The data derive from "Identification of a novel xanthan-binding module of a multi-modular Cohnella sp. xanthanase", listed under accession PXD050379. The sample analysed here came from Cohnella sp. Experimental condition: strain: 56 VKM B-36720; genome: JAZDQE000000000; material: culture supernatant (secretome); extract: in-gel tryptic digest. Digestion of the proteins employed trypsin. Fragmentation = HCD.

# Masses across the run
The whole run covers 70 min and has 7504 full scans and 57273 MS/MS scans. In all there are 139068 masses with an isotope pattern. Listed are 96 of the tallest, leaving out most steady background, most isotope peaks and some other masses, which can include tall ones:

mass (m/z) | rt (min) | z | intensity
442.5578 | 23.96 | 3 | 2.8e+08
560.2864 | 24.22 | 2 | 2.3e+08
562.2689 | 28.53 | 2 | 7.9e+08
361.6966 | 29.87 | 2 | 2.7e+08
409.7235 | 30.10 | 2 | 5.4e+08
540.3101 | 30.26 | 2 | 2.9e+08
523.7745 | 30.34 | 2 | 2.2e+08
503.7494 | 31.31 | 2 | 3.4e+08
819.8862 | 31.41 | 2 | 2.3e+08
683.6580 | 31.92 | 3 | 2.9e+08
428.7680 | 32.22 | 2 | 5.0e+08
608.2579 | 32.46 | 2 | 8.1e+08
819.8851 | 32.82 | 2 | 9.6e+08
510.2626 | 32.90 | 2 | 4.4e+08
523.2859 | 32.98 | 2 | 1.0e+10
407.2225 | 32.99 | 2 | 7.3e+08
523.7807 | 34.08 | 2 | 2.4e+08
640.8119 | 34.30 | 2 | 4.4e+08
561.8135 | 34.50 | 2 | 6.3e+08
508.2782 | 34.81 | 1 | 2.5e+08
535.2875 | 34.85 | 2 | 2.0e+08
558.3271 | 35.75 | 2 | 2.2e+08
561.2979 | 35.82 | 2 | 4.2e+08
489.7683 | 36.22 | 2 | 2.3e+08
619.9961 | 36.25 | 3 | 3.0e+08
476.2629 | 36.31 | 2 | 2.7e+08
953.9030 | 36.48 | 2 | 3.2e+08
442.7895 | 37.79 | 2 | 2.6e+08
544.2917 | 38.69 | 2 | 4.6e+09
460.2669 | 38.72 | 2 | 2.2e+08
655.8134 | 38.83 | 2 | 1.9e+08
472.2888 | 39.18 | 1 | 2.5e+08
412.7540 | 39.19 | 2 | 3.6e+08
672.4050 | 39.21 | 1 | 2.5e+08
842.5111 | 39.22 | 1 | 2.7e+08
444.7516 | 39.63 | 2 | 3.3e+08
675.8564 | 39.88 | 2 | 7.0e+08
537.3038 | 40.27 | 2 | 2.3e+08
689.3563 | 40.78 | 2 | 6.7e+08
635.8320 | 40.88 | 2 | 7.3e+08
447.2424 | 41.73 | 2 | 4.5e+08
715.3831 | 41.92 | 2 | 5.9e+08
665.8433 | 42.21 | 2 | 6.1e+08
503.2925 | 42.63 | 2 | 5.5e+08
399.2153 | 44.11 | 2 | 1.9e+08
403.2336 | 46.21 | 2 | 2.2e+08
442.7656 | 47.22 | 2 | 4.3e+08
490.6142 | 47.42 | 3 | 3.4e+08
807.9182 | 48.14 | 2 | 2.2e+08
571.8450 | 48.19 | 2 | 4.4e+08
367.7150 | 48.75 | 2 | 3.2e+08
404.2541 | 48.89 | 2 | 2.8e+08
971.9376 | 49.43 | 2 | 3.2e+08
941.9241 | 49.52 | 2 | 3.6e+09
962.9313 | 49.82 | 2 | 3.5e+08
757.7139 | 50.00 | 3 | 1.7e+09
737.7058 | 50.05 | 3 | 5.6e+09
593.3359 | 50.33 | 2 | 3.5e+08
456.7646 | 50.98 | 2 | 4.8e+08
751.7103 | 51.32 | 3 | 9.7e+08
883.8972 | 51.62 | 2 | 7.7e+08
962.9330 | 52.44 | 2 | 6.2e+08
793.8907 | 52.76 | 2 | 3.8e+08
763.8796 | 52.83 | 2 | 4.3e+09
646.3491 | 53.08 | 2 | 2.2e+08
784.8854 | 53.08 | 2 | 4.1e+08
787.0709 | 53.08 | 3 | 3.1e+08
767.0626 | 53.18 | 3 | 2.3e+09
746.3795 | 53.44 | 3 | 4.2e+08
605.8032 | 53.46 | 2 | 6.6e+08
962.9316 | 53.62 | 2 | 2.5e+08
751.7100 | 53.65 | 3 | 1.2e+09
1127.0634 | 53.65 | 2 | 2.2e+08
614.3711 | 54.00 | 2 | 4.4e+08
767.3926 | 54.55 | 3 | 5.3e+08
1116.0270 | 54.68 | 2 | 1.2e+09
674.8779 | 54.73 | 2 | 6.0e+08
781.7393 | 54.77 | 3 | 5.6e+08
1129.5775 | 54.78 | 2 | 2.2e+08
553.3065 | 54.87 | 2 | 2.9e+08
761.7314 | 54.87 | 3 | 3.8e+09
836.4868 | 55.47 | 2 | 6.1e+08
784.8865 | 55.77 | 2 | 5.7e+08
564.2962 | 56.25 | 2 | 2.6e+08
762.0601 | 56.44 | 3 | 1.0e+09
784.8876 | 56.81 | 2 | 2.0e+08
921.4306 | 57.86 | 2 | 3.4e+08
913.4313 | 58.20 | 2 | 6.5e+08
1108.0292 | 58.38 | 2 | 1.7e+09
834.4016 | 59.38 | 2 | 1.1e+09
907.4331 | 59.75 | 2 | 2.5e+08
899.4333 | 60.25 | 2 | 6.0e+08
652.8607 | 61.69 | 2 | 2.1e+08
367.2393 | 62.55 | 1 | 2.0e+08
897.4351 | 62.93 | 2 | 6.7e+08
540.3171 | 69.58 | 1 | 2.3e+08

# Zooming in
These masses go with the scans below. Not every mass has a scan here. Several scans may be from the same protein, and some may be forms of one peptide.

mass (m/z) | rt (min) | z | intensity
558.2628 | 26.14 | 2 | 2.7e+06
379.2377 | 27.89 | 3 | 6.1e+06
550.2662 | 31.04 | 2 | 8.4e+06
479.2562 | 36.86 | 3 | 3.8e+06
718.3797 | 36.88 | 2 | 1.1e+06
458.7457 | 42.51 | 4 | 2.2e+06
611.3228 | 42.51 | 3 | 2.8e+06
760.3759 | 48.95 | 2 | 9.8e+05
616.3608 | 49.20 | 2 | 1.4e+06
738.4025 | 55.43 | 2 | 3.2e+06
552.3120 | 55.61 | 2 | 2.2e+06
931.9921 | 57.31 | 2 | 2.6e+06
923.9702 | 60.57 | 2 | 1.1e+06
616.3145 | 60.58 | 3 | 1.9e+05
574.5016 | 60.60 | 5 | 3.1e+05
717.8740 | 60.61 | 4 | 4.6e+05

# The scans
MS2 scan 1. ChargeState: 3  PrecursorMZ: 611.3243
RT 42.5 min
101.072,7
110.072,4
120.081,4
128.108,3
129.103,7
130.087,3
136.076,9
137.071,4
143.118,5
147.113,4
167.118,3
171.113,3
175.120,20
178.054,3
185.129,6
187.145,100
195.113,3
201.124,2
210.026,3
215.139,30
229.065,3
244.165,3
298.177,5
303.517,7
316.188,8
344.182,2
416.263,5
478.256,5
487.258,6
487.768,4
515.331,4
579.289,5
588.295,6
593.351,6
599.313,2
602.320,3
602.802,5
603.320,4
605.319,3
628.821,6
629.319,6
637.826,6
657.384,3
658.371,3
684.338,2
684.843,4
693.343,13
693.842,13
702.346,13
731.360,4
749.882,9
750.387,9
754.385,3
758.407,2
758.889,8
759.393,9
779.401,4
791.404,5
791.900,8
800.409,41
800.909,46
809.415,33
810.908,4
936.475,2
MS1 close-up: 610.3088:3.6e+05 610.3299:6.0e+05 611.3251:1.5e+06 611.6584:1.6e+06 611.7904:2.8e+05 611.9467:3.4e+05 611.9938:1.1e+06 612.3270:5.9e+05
Peak labels: y1 +R 175.12; y3(2+) +RR 244.17; y9(2+) 588.30; y10(2+) +V 637.83; y11(2+) +E 702.35; y12(2+) +L 758.89; y13(2+) +T 809.42; b2 +TI 215.14; b3 +T 316.19; b6 +LEV 657.38; y7-18(2+) 478.26; y9-18(2+) 579.29; y10-18(2+) 628.82; y10-17(2+) 629.32; y11-18(2+) 693.34; y11-17(2+) 693.84; y12-18(2+) 749.88; y13-18(2+) 800.41; y13-17(2+) 800.91; b3-18 298.18; a2 187.15; precursor-18(3+) 605.32; int. TLE 344.18; y12-18(2+) M+1 750.39; y12(2+) M+1 759.39
Rank 1: TITLEVSDEELDRRR (confidence 99%)
From: Dihydroxy-acid dehydratase (ilvD, A0ABT6TIQ8, Cohnella hashimotonis)

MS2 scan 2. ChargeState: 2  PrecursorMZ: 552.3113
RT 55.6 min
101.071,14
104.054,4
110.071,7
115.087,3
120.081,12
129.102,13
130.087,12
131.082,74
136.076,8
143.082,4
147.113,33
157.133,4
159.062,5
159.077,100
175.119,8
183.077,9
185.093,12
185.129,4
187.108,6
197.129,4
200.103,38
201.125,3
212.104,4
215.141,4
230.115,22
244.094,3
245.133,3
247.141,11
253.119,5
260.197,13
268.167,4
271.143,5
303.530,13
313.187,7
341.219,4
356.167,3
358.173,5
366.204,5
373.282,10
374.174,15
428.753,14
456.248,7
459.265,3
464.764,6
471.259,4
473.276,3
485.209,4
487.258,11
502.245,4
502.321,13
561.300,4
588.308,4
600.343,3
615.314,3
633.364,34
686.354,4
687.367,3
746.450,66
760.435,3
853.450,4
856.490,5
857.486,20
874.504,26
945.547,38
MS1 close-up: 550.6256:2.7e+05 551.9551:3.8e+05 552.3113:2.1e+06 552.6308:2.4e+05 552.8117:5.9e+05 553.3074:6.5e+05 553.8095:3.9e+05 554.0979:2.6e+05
Peak labels: y1 +K 147.11; y2 +I 260.20; y3 +L 373.28; y4 +E 502.32; y5 +M 633.36; y6 +L 746.45; y7 +Q 874.50; y8 +A 945.55; y8(2+) 473.28; b2 +SA 159.08; b3 +A 230.12; b4 +Q 358.17; b5 +L 471.26; y1-18 129.10; y1-17 130.09; y7-17 857.49; y7-18(2+) 428.75; y8-17(2+) 464.76; b3-18 212.10; a2 131.08; int. AA-28 115.09; int. AA 143.08; int. AQ 200.10; int. LM 245.13; int. AAQ 271.14; int. AQL 313.19; int. LME-18 356.17; int. LME 374.17; int. LMEL 487.26; imm. Q 101.07; imm. M 104.05
Rank 1: SAAQLMELIK (confidence 99%)
From: Dihydroxy-acid dehydratase (ilvD, A0ABT6TIQ8, Cohnella hashimotonis)

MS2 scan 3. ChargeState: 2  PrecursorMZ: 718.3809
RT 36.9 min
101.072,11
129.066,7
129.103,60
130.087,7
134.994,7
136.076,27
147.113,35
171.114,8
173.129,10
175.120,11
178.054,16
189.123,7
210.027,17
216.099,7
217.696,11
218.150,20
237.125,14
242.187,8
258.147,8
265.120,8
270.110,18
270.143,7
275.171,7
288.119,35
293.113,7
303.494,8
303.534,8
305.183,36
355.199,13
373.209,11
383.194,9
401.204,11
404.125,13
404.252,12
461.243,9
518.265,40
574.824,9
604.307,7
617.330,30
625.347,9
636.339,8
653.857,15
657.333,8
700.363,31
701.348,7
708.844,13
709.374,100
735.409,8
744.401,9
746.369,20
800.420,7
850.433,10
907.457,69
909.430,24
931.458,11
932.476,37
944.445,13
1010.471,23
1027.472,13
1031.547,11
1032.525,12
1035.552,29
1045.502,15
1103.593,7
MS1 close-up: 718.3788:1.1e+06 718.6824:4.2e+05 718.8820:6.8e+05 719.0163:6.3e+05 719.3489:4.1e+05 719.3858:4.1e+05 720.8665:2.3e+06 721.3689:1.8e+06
Peak labels: y1 +K 147.11; y2 +A 218.15; y3 +S 305.18; y4 +V 404.25; y6 +MT 636.34; y7 +V 735.41; y8 +D 850.43; y9 +G 907.46; y10 +K 1035.55; y11(2+) +L 574.82; y12(2+) +T 625.35; y13(2+) +G 653.86; b3 +EGT 288.12; b4 +L 401.20; b7 +KGD 701.35; b8 +V 800.42; b9 +M 931.46; y1-18 129.10; y1-17 130.09; b3-18 270.11; b4-18 383.19; a4 373.21; precursor-18(2+) 709.37; int. LK 242.19; int. VSA 258.15
Rank 1: EGTLKGDVMTVSAK (confidence 99%)
From: Dihydroxy-acid dehydratase (ilvD, A0ABT6TIQ8, Cohnella hashimotonis)

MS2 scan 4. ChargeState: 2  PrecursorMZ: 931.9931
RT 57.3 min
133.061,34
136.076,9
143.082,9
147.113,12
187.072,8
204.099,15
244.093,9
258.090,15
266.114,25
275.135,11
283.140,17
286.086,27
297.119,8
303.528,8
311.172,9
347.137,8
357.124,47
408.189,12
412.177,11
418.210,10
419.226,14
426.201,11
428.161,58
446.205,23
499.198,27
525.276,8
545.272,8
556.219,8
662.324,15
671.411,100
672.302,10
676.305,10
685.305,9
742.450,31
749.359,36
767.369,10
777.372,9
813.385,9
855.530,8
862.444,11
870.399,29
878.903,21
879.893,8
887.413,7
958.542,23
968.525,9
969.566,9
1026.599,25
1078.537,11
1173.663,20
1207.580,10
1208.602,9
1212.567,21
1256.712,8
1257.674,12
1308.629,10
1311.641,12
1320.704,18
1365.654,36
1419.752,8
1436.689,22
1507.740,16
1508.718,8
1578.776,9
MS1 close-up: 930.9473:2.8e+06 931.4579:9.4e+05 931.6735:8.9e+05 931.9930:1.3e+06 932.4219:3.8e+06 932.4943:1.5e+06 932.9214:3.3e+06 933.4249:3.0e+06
Peak labels: y1 +K 147.11; y7 671.41; y8 +A 742.45; y9 +L 855.53; y10 +N 969.57; y11 +G 1026.60; y12 +F 1173.66; y13 +M(+15.99) 1320.70; b2 +EG 187.07; b3 +G 244.09; y13-64 1256.71; b5-18 426.20; b7-18 672.30; int. APGG 283.14
Rank 1: EGGLSVM(+15.99)FGNLAPGGSIIK (confidence 99%)
From: Dihydroxy-acid dehydratase (ilvD, A0ABT6TIQ8, Cohnella hashimotonis)

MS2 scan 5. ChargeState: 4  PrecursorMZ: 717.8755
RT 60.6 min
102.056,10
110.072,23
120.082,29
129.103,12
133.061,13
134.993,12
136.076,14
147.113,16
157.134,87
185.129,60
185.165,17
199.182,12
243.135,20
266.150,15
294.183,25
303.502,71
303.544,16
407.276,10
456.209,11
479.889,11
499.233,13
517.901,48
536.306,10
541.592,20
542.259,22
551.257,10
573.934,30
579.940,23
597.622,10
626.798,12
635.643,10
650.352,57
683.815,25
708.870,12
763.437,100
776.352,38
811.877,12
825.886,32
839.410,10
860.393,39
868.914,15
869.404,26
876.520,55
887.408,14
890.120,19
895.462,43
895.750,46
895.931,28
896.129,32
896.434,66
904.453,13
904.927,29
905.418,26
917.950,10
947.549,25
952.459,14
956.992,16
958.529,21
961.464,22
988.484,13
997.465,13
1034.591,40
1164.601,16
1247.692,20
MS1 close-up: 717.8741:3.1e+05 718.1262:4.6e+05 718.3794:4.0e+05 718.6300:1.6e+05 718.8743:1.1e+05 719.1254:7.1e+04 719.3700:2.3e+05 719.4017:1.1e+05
Peak labels: y1 +K 147.11; y2 +F 294.18; y4 +EL 536.31; y5 +N 650.35; y6 +I 763.44; y7 +I 876.52; y8 +A 947.55; y9 +S 1034.59; y12 +GGV 1247.69; y23(3+) 839.41; y25(3+) +PA 895.46; b2 +LA 185.13; b18(2+) 917.95; b19(2+) +S 961.46; y1-18 129.10; b19-18(2+) 952.46; b20-17(2+) 988.48; a2 157.13; int. IE 243.14; imm. E 102.06; imm. H 110.07; imm. F 120.08
Rank 1: LAPASDHHIEDLHNAGGVSAIINELFK (confidence 90%)
From: Dihydroxy-acid dehydratase (ilvD, A0ABT6TIQ8, Cohnella hashimotonis)

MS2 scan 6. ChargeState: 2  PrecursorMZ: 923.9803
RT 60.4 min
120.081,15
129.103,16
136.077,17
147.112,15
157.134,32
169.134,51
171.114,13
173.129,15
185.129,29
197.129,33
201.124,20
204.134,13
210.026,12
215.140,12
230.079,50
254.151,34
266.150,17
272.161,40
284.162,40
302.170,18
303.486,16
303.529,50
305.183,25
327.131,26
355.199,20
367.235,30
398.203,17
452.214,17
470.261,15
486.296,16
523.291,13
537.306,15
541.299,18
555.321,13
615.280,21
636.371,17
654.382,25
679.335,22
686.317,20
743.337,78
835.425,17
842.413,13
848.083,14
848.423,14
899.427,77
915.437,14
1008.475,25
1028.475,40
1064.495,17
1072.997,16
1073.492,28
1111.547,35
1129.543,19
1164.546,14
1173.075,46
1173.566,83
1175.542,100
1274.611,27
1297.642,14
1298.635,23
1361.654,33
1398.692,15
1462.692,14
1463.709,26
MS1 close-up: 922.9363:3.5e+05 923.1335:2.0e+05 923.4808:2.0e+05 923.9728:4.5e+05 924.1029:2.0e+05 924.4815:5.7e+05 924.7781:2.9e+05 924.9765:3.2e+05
Peak labels: y1 +K 147.11; y2 +G 204.13; y3 +T 305.18; y4 +M(+15.99) 452.21; y5 +Y 615.28; y6 +A 686.32; y7 +G 743.34; y8 +V 842.41; y9 +G 899.43; y10 +E 1028.48; y11 +F 1175.54; y12 +V 1274.61; y13 +S 1361.65; y14 +T 1462.69; b2 +AI 185.13; b3 +S 272.16; b5 +LT 486.30; y1-18 129.10; y11-64 1111.55; y13-64 1297.64; y14-64 1398.69; b3-18 254.15; b4-18 367.24; b6-18 555.32; b7-18 654.38; a2 157.13; int. IS-28 173.13; int. LT-18 197.13; int. IS 201.12; int. LT 215.14; int. SLT-18 284.16; int. SLT 302.17; imm. F 120.08; imm. Y 136.08
Rank 1: AISLTSVFEGVGAYM(+15.99)TGK (confidence 90%)
From: Dihydroxy-acid dehydratase (ilvD, A0ABT6TIQ8, Cohnella hashimotonis)

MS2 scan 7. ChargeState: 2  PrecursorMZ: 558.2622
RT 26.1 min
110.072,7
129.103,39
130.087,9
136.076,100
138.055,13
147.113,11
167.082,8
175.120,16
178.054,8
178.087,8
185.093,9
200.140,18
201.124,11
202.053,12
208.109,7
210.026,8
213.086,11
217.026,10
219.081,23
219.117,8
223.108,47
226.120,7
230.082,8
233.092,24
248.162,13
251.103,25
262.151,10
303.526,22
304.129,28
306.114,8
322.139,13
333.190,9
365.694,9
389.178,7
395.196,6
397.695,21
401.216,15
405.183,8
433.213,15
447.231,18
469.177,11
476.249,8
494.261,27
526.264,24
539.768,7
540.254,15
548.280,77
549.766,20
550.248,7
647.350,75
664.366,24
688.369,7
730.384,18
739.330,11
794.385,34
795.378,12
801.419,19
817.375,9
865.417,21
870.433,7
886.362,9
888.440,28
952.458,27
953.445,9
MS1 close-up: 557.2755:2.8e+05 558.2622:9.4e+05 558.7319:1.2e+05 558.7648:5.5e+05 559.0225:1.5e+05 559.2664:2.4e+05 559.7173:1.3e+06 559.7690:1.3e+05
Peak labels: y1 +R 175.12; y2 +S 262.15; y3 +A 333.19; y4 +N 447.23; y5 +T 548.28; y6 +V 647.35; y7 +M(+15.99) 794.39; y7(2+) 397.70; y8 +A 865.42; y8(2+) 433.21; y9 +S 952.46; b2 +YS 251.10; b3 +A 322.14; b4 +M(+15.99) 469.18; y7-64 730.38; y7-64(2+) 365.69; y7-17(2+) 389.18; y8-64 801.42; y8-64(2+) 401.22; b2-18 233.09; b3-18 304.13; a2 223.11; precursor-64(2+) 526.26; int. VT 201.12; int. AM(+15.99) 219.08; int. SAM(+15.99) 306.11; int. SAM(+15.99)V 405.18; imm. Y 136.08
Rank 1: YSAM(+15.99)VTNASR (confidence 99%)
From: Dihydroxy-acid dehydratase (ilvD, A0ABT6TIQ8, Cohnella hashimotonis)

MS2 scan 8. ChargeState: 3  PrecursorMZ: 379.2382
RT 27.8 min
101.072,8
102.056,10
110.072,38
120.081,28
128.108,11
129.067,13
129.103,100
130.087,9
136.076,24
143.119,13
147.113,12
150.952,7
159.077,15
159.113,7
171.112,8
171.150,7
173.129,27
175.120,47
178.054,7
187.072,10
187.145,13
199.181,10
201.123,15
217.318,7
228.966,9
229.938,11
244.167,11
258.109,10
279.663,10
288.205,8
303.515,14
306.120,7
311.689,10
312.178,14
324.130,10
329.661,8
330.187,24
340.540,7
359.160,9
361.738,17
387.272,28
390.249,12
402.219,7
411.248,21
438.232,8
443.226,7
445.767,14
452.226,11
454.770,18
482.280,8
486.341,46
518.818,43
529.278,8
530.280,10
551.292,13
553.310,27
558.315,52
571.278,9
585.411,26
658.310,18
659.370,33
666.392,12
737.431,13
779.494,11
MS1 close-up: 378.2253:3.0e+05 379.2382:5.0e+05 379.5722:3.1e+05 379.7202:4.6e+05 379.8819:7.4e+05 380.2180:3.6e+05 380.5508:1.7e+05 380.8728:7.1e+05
Peak labels: y1 +R 175.12; y2 +I 288.21; y3 +V 387.27; y4 +V 486.34; y5 +V 585.41; y6(2+) +H 361.74; y7 +G 779.49; y7(2+) 390.25; y8(2+) +E 454.77; y8(3+) 303.52; y9(2+) +K 518.82; b5 551.29; y8-18(2+) 445.77; int. EGH-18 306.12; int. EGH 324.13; int. KEGH 452.23; imm. E 102.06; imm. H 110.07
Rank 1: VKEGHVVVIR (confidence 99%)
From: Dihydroxy-acid dehydratase (ilvD, A0ABT6TIQ8, Cohnella hashimotonis)

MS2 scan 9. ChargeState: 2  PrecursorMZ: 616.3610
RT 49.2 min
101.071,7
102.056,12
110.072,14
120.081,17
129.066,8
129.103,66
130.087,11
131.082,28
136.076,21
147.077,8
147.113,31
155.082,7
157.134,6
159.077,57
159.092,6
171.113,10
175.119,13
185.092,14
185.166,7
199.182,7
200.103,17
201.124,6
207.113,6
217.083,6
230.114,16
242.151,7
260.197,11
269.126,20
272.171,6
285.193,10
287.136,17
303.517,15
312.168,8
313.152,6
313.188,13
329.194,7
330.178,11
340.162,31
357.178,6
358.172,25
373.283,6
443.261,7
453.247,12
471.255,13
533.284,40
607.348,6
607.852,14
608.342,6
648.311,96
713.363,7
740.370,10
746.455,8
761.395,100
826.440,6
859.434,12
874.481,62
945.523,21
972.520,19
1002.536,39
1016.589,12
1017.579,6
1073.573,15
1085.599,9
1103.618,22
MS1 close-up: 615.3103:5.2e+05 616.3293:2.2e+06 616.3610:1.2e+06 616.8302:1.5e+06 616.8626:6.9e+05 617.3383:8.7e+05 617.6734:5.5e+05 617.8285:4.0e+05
Compared with scan 2, the neutral mass is about 128.10 Da heavier. Shared peaks include scan 2's y1, y2, y3 and y6.
Peak labels: y1 +K 147.11; y2 +I 260.20; y3 +L 373.28; y6 +LME 746.46; y9 +AAQ 1016.59; y10 +S 1103.62; b8 859.43; b9 +L 972.52; b10 +I 1085.60; y1-18 129.10; y1-17 130.09; b7-17 713.36; precursor-18(2+) 607.35; precursor-17(2+) 607.85; imm. Q 101.07; imm. E 102.06
Rank 1: KSAAQLMELIK (confidence 90%)
From: Dihydroxy-acid dehydratase (ilvD, A0ABT6TIQ8, Cohnella hashimotonis)

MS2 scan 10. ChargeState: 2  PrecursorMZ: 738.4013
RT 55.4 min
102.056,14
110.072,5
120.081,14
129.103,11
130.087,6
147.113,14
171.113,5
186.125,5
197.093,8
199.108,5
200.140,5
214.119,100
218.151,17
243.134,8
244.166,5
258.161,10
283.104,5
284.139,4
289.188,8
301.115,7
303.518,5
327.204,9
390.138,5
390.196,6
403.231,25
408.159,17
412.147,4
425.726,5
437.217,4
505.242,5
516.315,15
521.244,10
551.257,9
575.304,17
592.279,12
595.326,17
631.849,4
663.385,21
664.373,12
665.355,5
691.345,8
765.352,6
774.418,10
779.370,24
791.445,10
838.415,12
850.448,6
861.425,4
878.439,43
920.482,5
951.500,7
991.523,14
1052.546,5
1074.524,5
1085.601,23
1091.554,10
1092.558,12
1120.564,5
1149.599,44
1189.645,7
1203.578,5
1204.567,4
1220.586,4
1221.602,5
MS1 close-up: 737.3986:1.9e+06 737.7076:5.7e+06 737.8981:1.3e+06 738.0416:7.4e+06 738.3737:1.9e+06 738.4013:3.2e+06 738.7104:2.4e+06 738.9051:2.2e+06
Peak labels: y1 +K 147.11; y5 505.24; y6 +S 592.28; y7 +V 691.35; y8 +F 838.42; y9 +I 951.50; y10 +T 1052.55; y11 +P 1149.60; y11(2+) 575.30; y12(2+) +I 631.85; b2 +VN 214.12; b3 +I 327.20; b11 1085.60; y1-18 129.10; y1-17 130.09; y8-64 774.42; b2-17 197.09; a2 186.13; imm. F 120.08
Rank 1: VNIPTIFVSGGPM(+15.99)K (confidence 50%); else VNIPTLFVSGGPM(+15.99)K (confidence 50%)
From: Dihydroxy-acid dehydratase (ilvD, A0ABT6TIQ8, Cohnella hashimotonis)
Looks chimeric with: LGEHNIDVLEGNEQFINAAK/3 at m/z 737.71, with b2 171.11; y2 218.15; y3 289.19; y4 403.23; b4 437.22; y5 516.32; b5 551.26; y6 663.39; b7 779.37; y7 791.45; b8 878.44; y8 920.48; b9 991.52; y10 1091.55; b10 1120.56; y11 1220.59

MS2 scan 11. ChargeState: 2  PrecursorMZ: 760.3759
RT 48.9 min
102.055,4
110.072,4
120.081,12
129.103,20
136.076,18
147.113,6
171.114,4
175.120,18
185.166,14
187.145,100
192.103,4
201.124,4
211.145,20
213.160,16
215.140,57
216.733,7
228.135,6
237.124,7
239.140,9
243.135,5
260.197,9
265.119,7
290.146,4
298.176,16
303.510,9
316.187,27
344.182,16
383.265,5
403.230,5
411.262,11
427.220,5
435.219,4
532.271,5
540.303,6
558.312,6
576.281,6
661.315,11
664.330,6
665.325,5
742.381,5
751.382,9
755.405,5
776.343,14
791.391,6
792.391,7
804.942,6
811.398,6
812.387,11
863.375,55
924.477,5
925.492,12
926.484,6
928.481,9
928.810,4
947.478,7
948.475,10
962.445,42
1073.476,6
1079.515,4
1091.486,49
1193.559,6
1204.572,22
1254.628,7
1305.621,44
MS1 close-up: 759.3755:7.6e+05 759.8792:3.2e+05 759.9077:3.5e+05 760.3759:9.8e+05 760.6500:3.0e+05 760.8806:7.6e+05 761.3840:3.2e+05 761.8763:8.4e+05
Against scan 1, this peptide measures about 312.21 Da lighter. Recurring here: scan 1's b2, b3 and y1.
Peak labels: y1 +R 175.12; y2 +D 290.15; y3 +L 403.23; y4 +E 532.27; y5 +E 661.32; y6 +D 776.34; y7 +S 863.38; y8 +V 962.45; y9 +E 1091.49; y10 +L 1204.57; y11 +T 1305.62; b2 +TI 215.14; b3 +T 316.19; b5 +LE 558.31; y9-18 1073.48; b3-18 298.18; b4-18 411.26; b5-18 540.30; a2 187.15; int. LE 243.14; int. TLE 344.18; imm. E 102.06
Rank 1: TITLEVSDEELDR (confidence 90%)
From: Dihydroxy-acid dehydratase (ilvD, A0ABT6TIQ8, Cohnella hashimotonis)

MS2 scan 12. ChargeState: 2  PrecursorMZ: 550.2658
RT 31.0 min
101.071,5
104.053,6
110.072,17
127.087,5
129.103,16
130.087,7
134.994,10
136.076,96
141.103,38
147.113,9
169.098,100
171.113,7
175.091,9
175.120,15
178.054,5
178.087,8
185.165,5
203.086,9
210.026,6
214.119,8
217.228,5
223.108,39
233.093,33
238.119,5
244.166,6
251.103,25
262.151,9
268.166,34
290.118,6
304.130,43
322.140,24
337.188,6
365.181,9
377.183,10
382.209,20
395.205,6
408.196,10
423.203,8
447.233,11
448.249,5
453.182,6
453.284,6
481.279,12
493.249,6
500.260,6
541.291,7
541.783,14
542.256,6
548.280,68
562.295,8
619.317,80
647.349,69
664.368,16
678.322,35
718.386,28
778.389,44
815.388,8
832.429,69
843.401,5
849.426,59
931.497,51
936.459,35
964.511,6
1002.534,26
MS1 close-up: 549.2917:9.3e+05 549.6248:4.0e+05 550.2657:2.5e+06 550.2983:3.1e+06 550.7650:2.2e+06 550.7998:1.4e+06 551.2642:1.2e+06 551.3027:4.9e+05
Against scan 7, the neutral mass is about 15.99 Da lighter. Recurring here: that scan's b2, b3, y1, y2, y4, y5 and y6. Shifted by that mass: that scan's b4 to 453.18, y7 to 778.39, y8 to 849.43, y9 to 936.46.
Peak labels: y1 +R 175.12; y2 +S 262.15; y4 +NA 447.23; y5 +T 548.28; y6 +V 647.35; y7 +M 778.39; y8 +A 849.43; y9 +S 936.46; b2 +YS 251.10; b3 +A 322.14; b4 +M 453.18; b2-18 233.09; b3-18 304.13; a2 223.11; int. AM-28 175.09; int. AM 203.09; int. SAM 290.12; imm. M 104.05; imm. Y 136.08
Rank 1: YSAMVTNASR (confidence 99%)
From: Dihydroxy-acid dehydratase (ilvD, A0ABT6TIQ8, Cohnella hashimotonis)

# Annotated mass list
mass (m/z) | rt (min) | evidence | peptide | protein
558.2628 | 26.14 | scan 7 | YSAM(+15.99)VTNASR | ilvD
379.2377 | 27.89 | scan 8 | VKEGHVVVIR | ilvD
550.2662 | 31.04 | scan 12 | YSAMVTNASR | ilvD
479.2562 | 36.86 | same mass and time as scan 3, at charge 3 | EGTLKGDVMTVSAK | ilvD
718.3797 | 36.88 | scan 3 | EGTLKGDVMTVSAK | ilvD
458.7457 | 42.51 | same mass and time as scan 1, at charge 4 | TITLEVSDEELDRRR | ilvD
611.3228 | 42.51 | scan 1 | TITLEVSDEELDRRR | ilvD
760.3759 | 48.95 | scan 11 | TITLEVSDEELDR | ilvD
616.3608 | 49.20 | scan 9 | KSAAQLMELIK | ilvD
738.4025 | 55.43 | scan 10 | VNIPTIFVSGGPM(+15.99)K (I or L uncertain) | ilvD
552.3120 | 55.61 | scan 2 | SAAQLMELIK | ilvD
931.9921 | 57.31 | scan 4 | EGGLSVM(+15.99)FGNLAPGGSIIK | ilvD
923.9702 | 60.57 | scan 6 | AISLTSVFEGVGAYM(+15.99)TGK | ilvD
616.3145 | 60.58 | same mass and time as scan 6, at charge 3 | AISLTSVFEGVGAYM(+15.99)TGK | ilvD
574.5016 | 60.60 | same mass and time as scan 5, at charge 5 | LAPASDHHIEDLHNAGGVSAIINELFK | ilvD
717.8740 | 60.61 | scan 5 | LAPASDHHIEDLHNAGGVSAIINELFK | ilvD

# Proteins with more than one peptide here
- Scans 1, 2, 3, 4, 5, 6, 7, 8, 9, 10, 11 and 12: 11 peptides of Dihydroxy-acid dehydratase (ilvD, A0ABT6TIQ8, Cohnella hashimotonis). These scans cover residues 133-146, 155-172, 231-241, 304-330, 332-345, 372-390, 424-433, 509-523 and 541-550 of its 556 residues.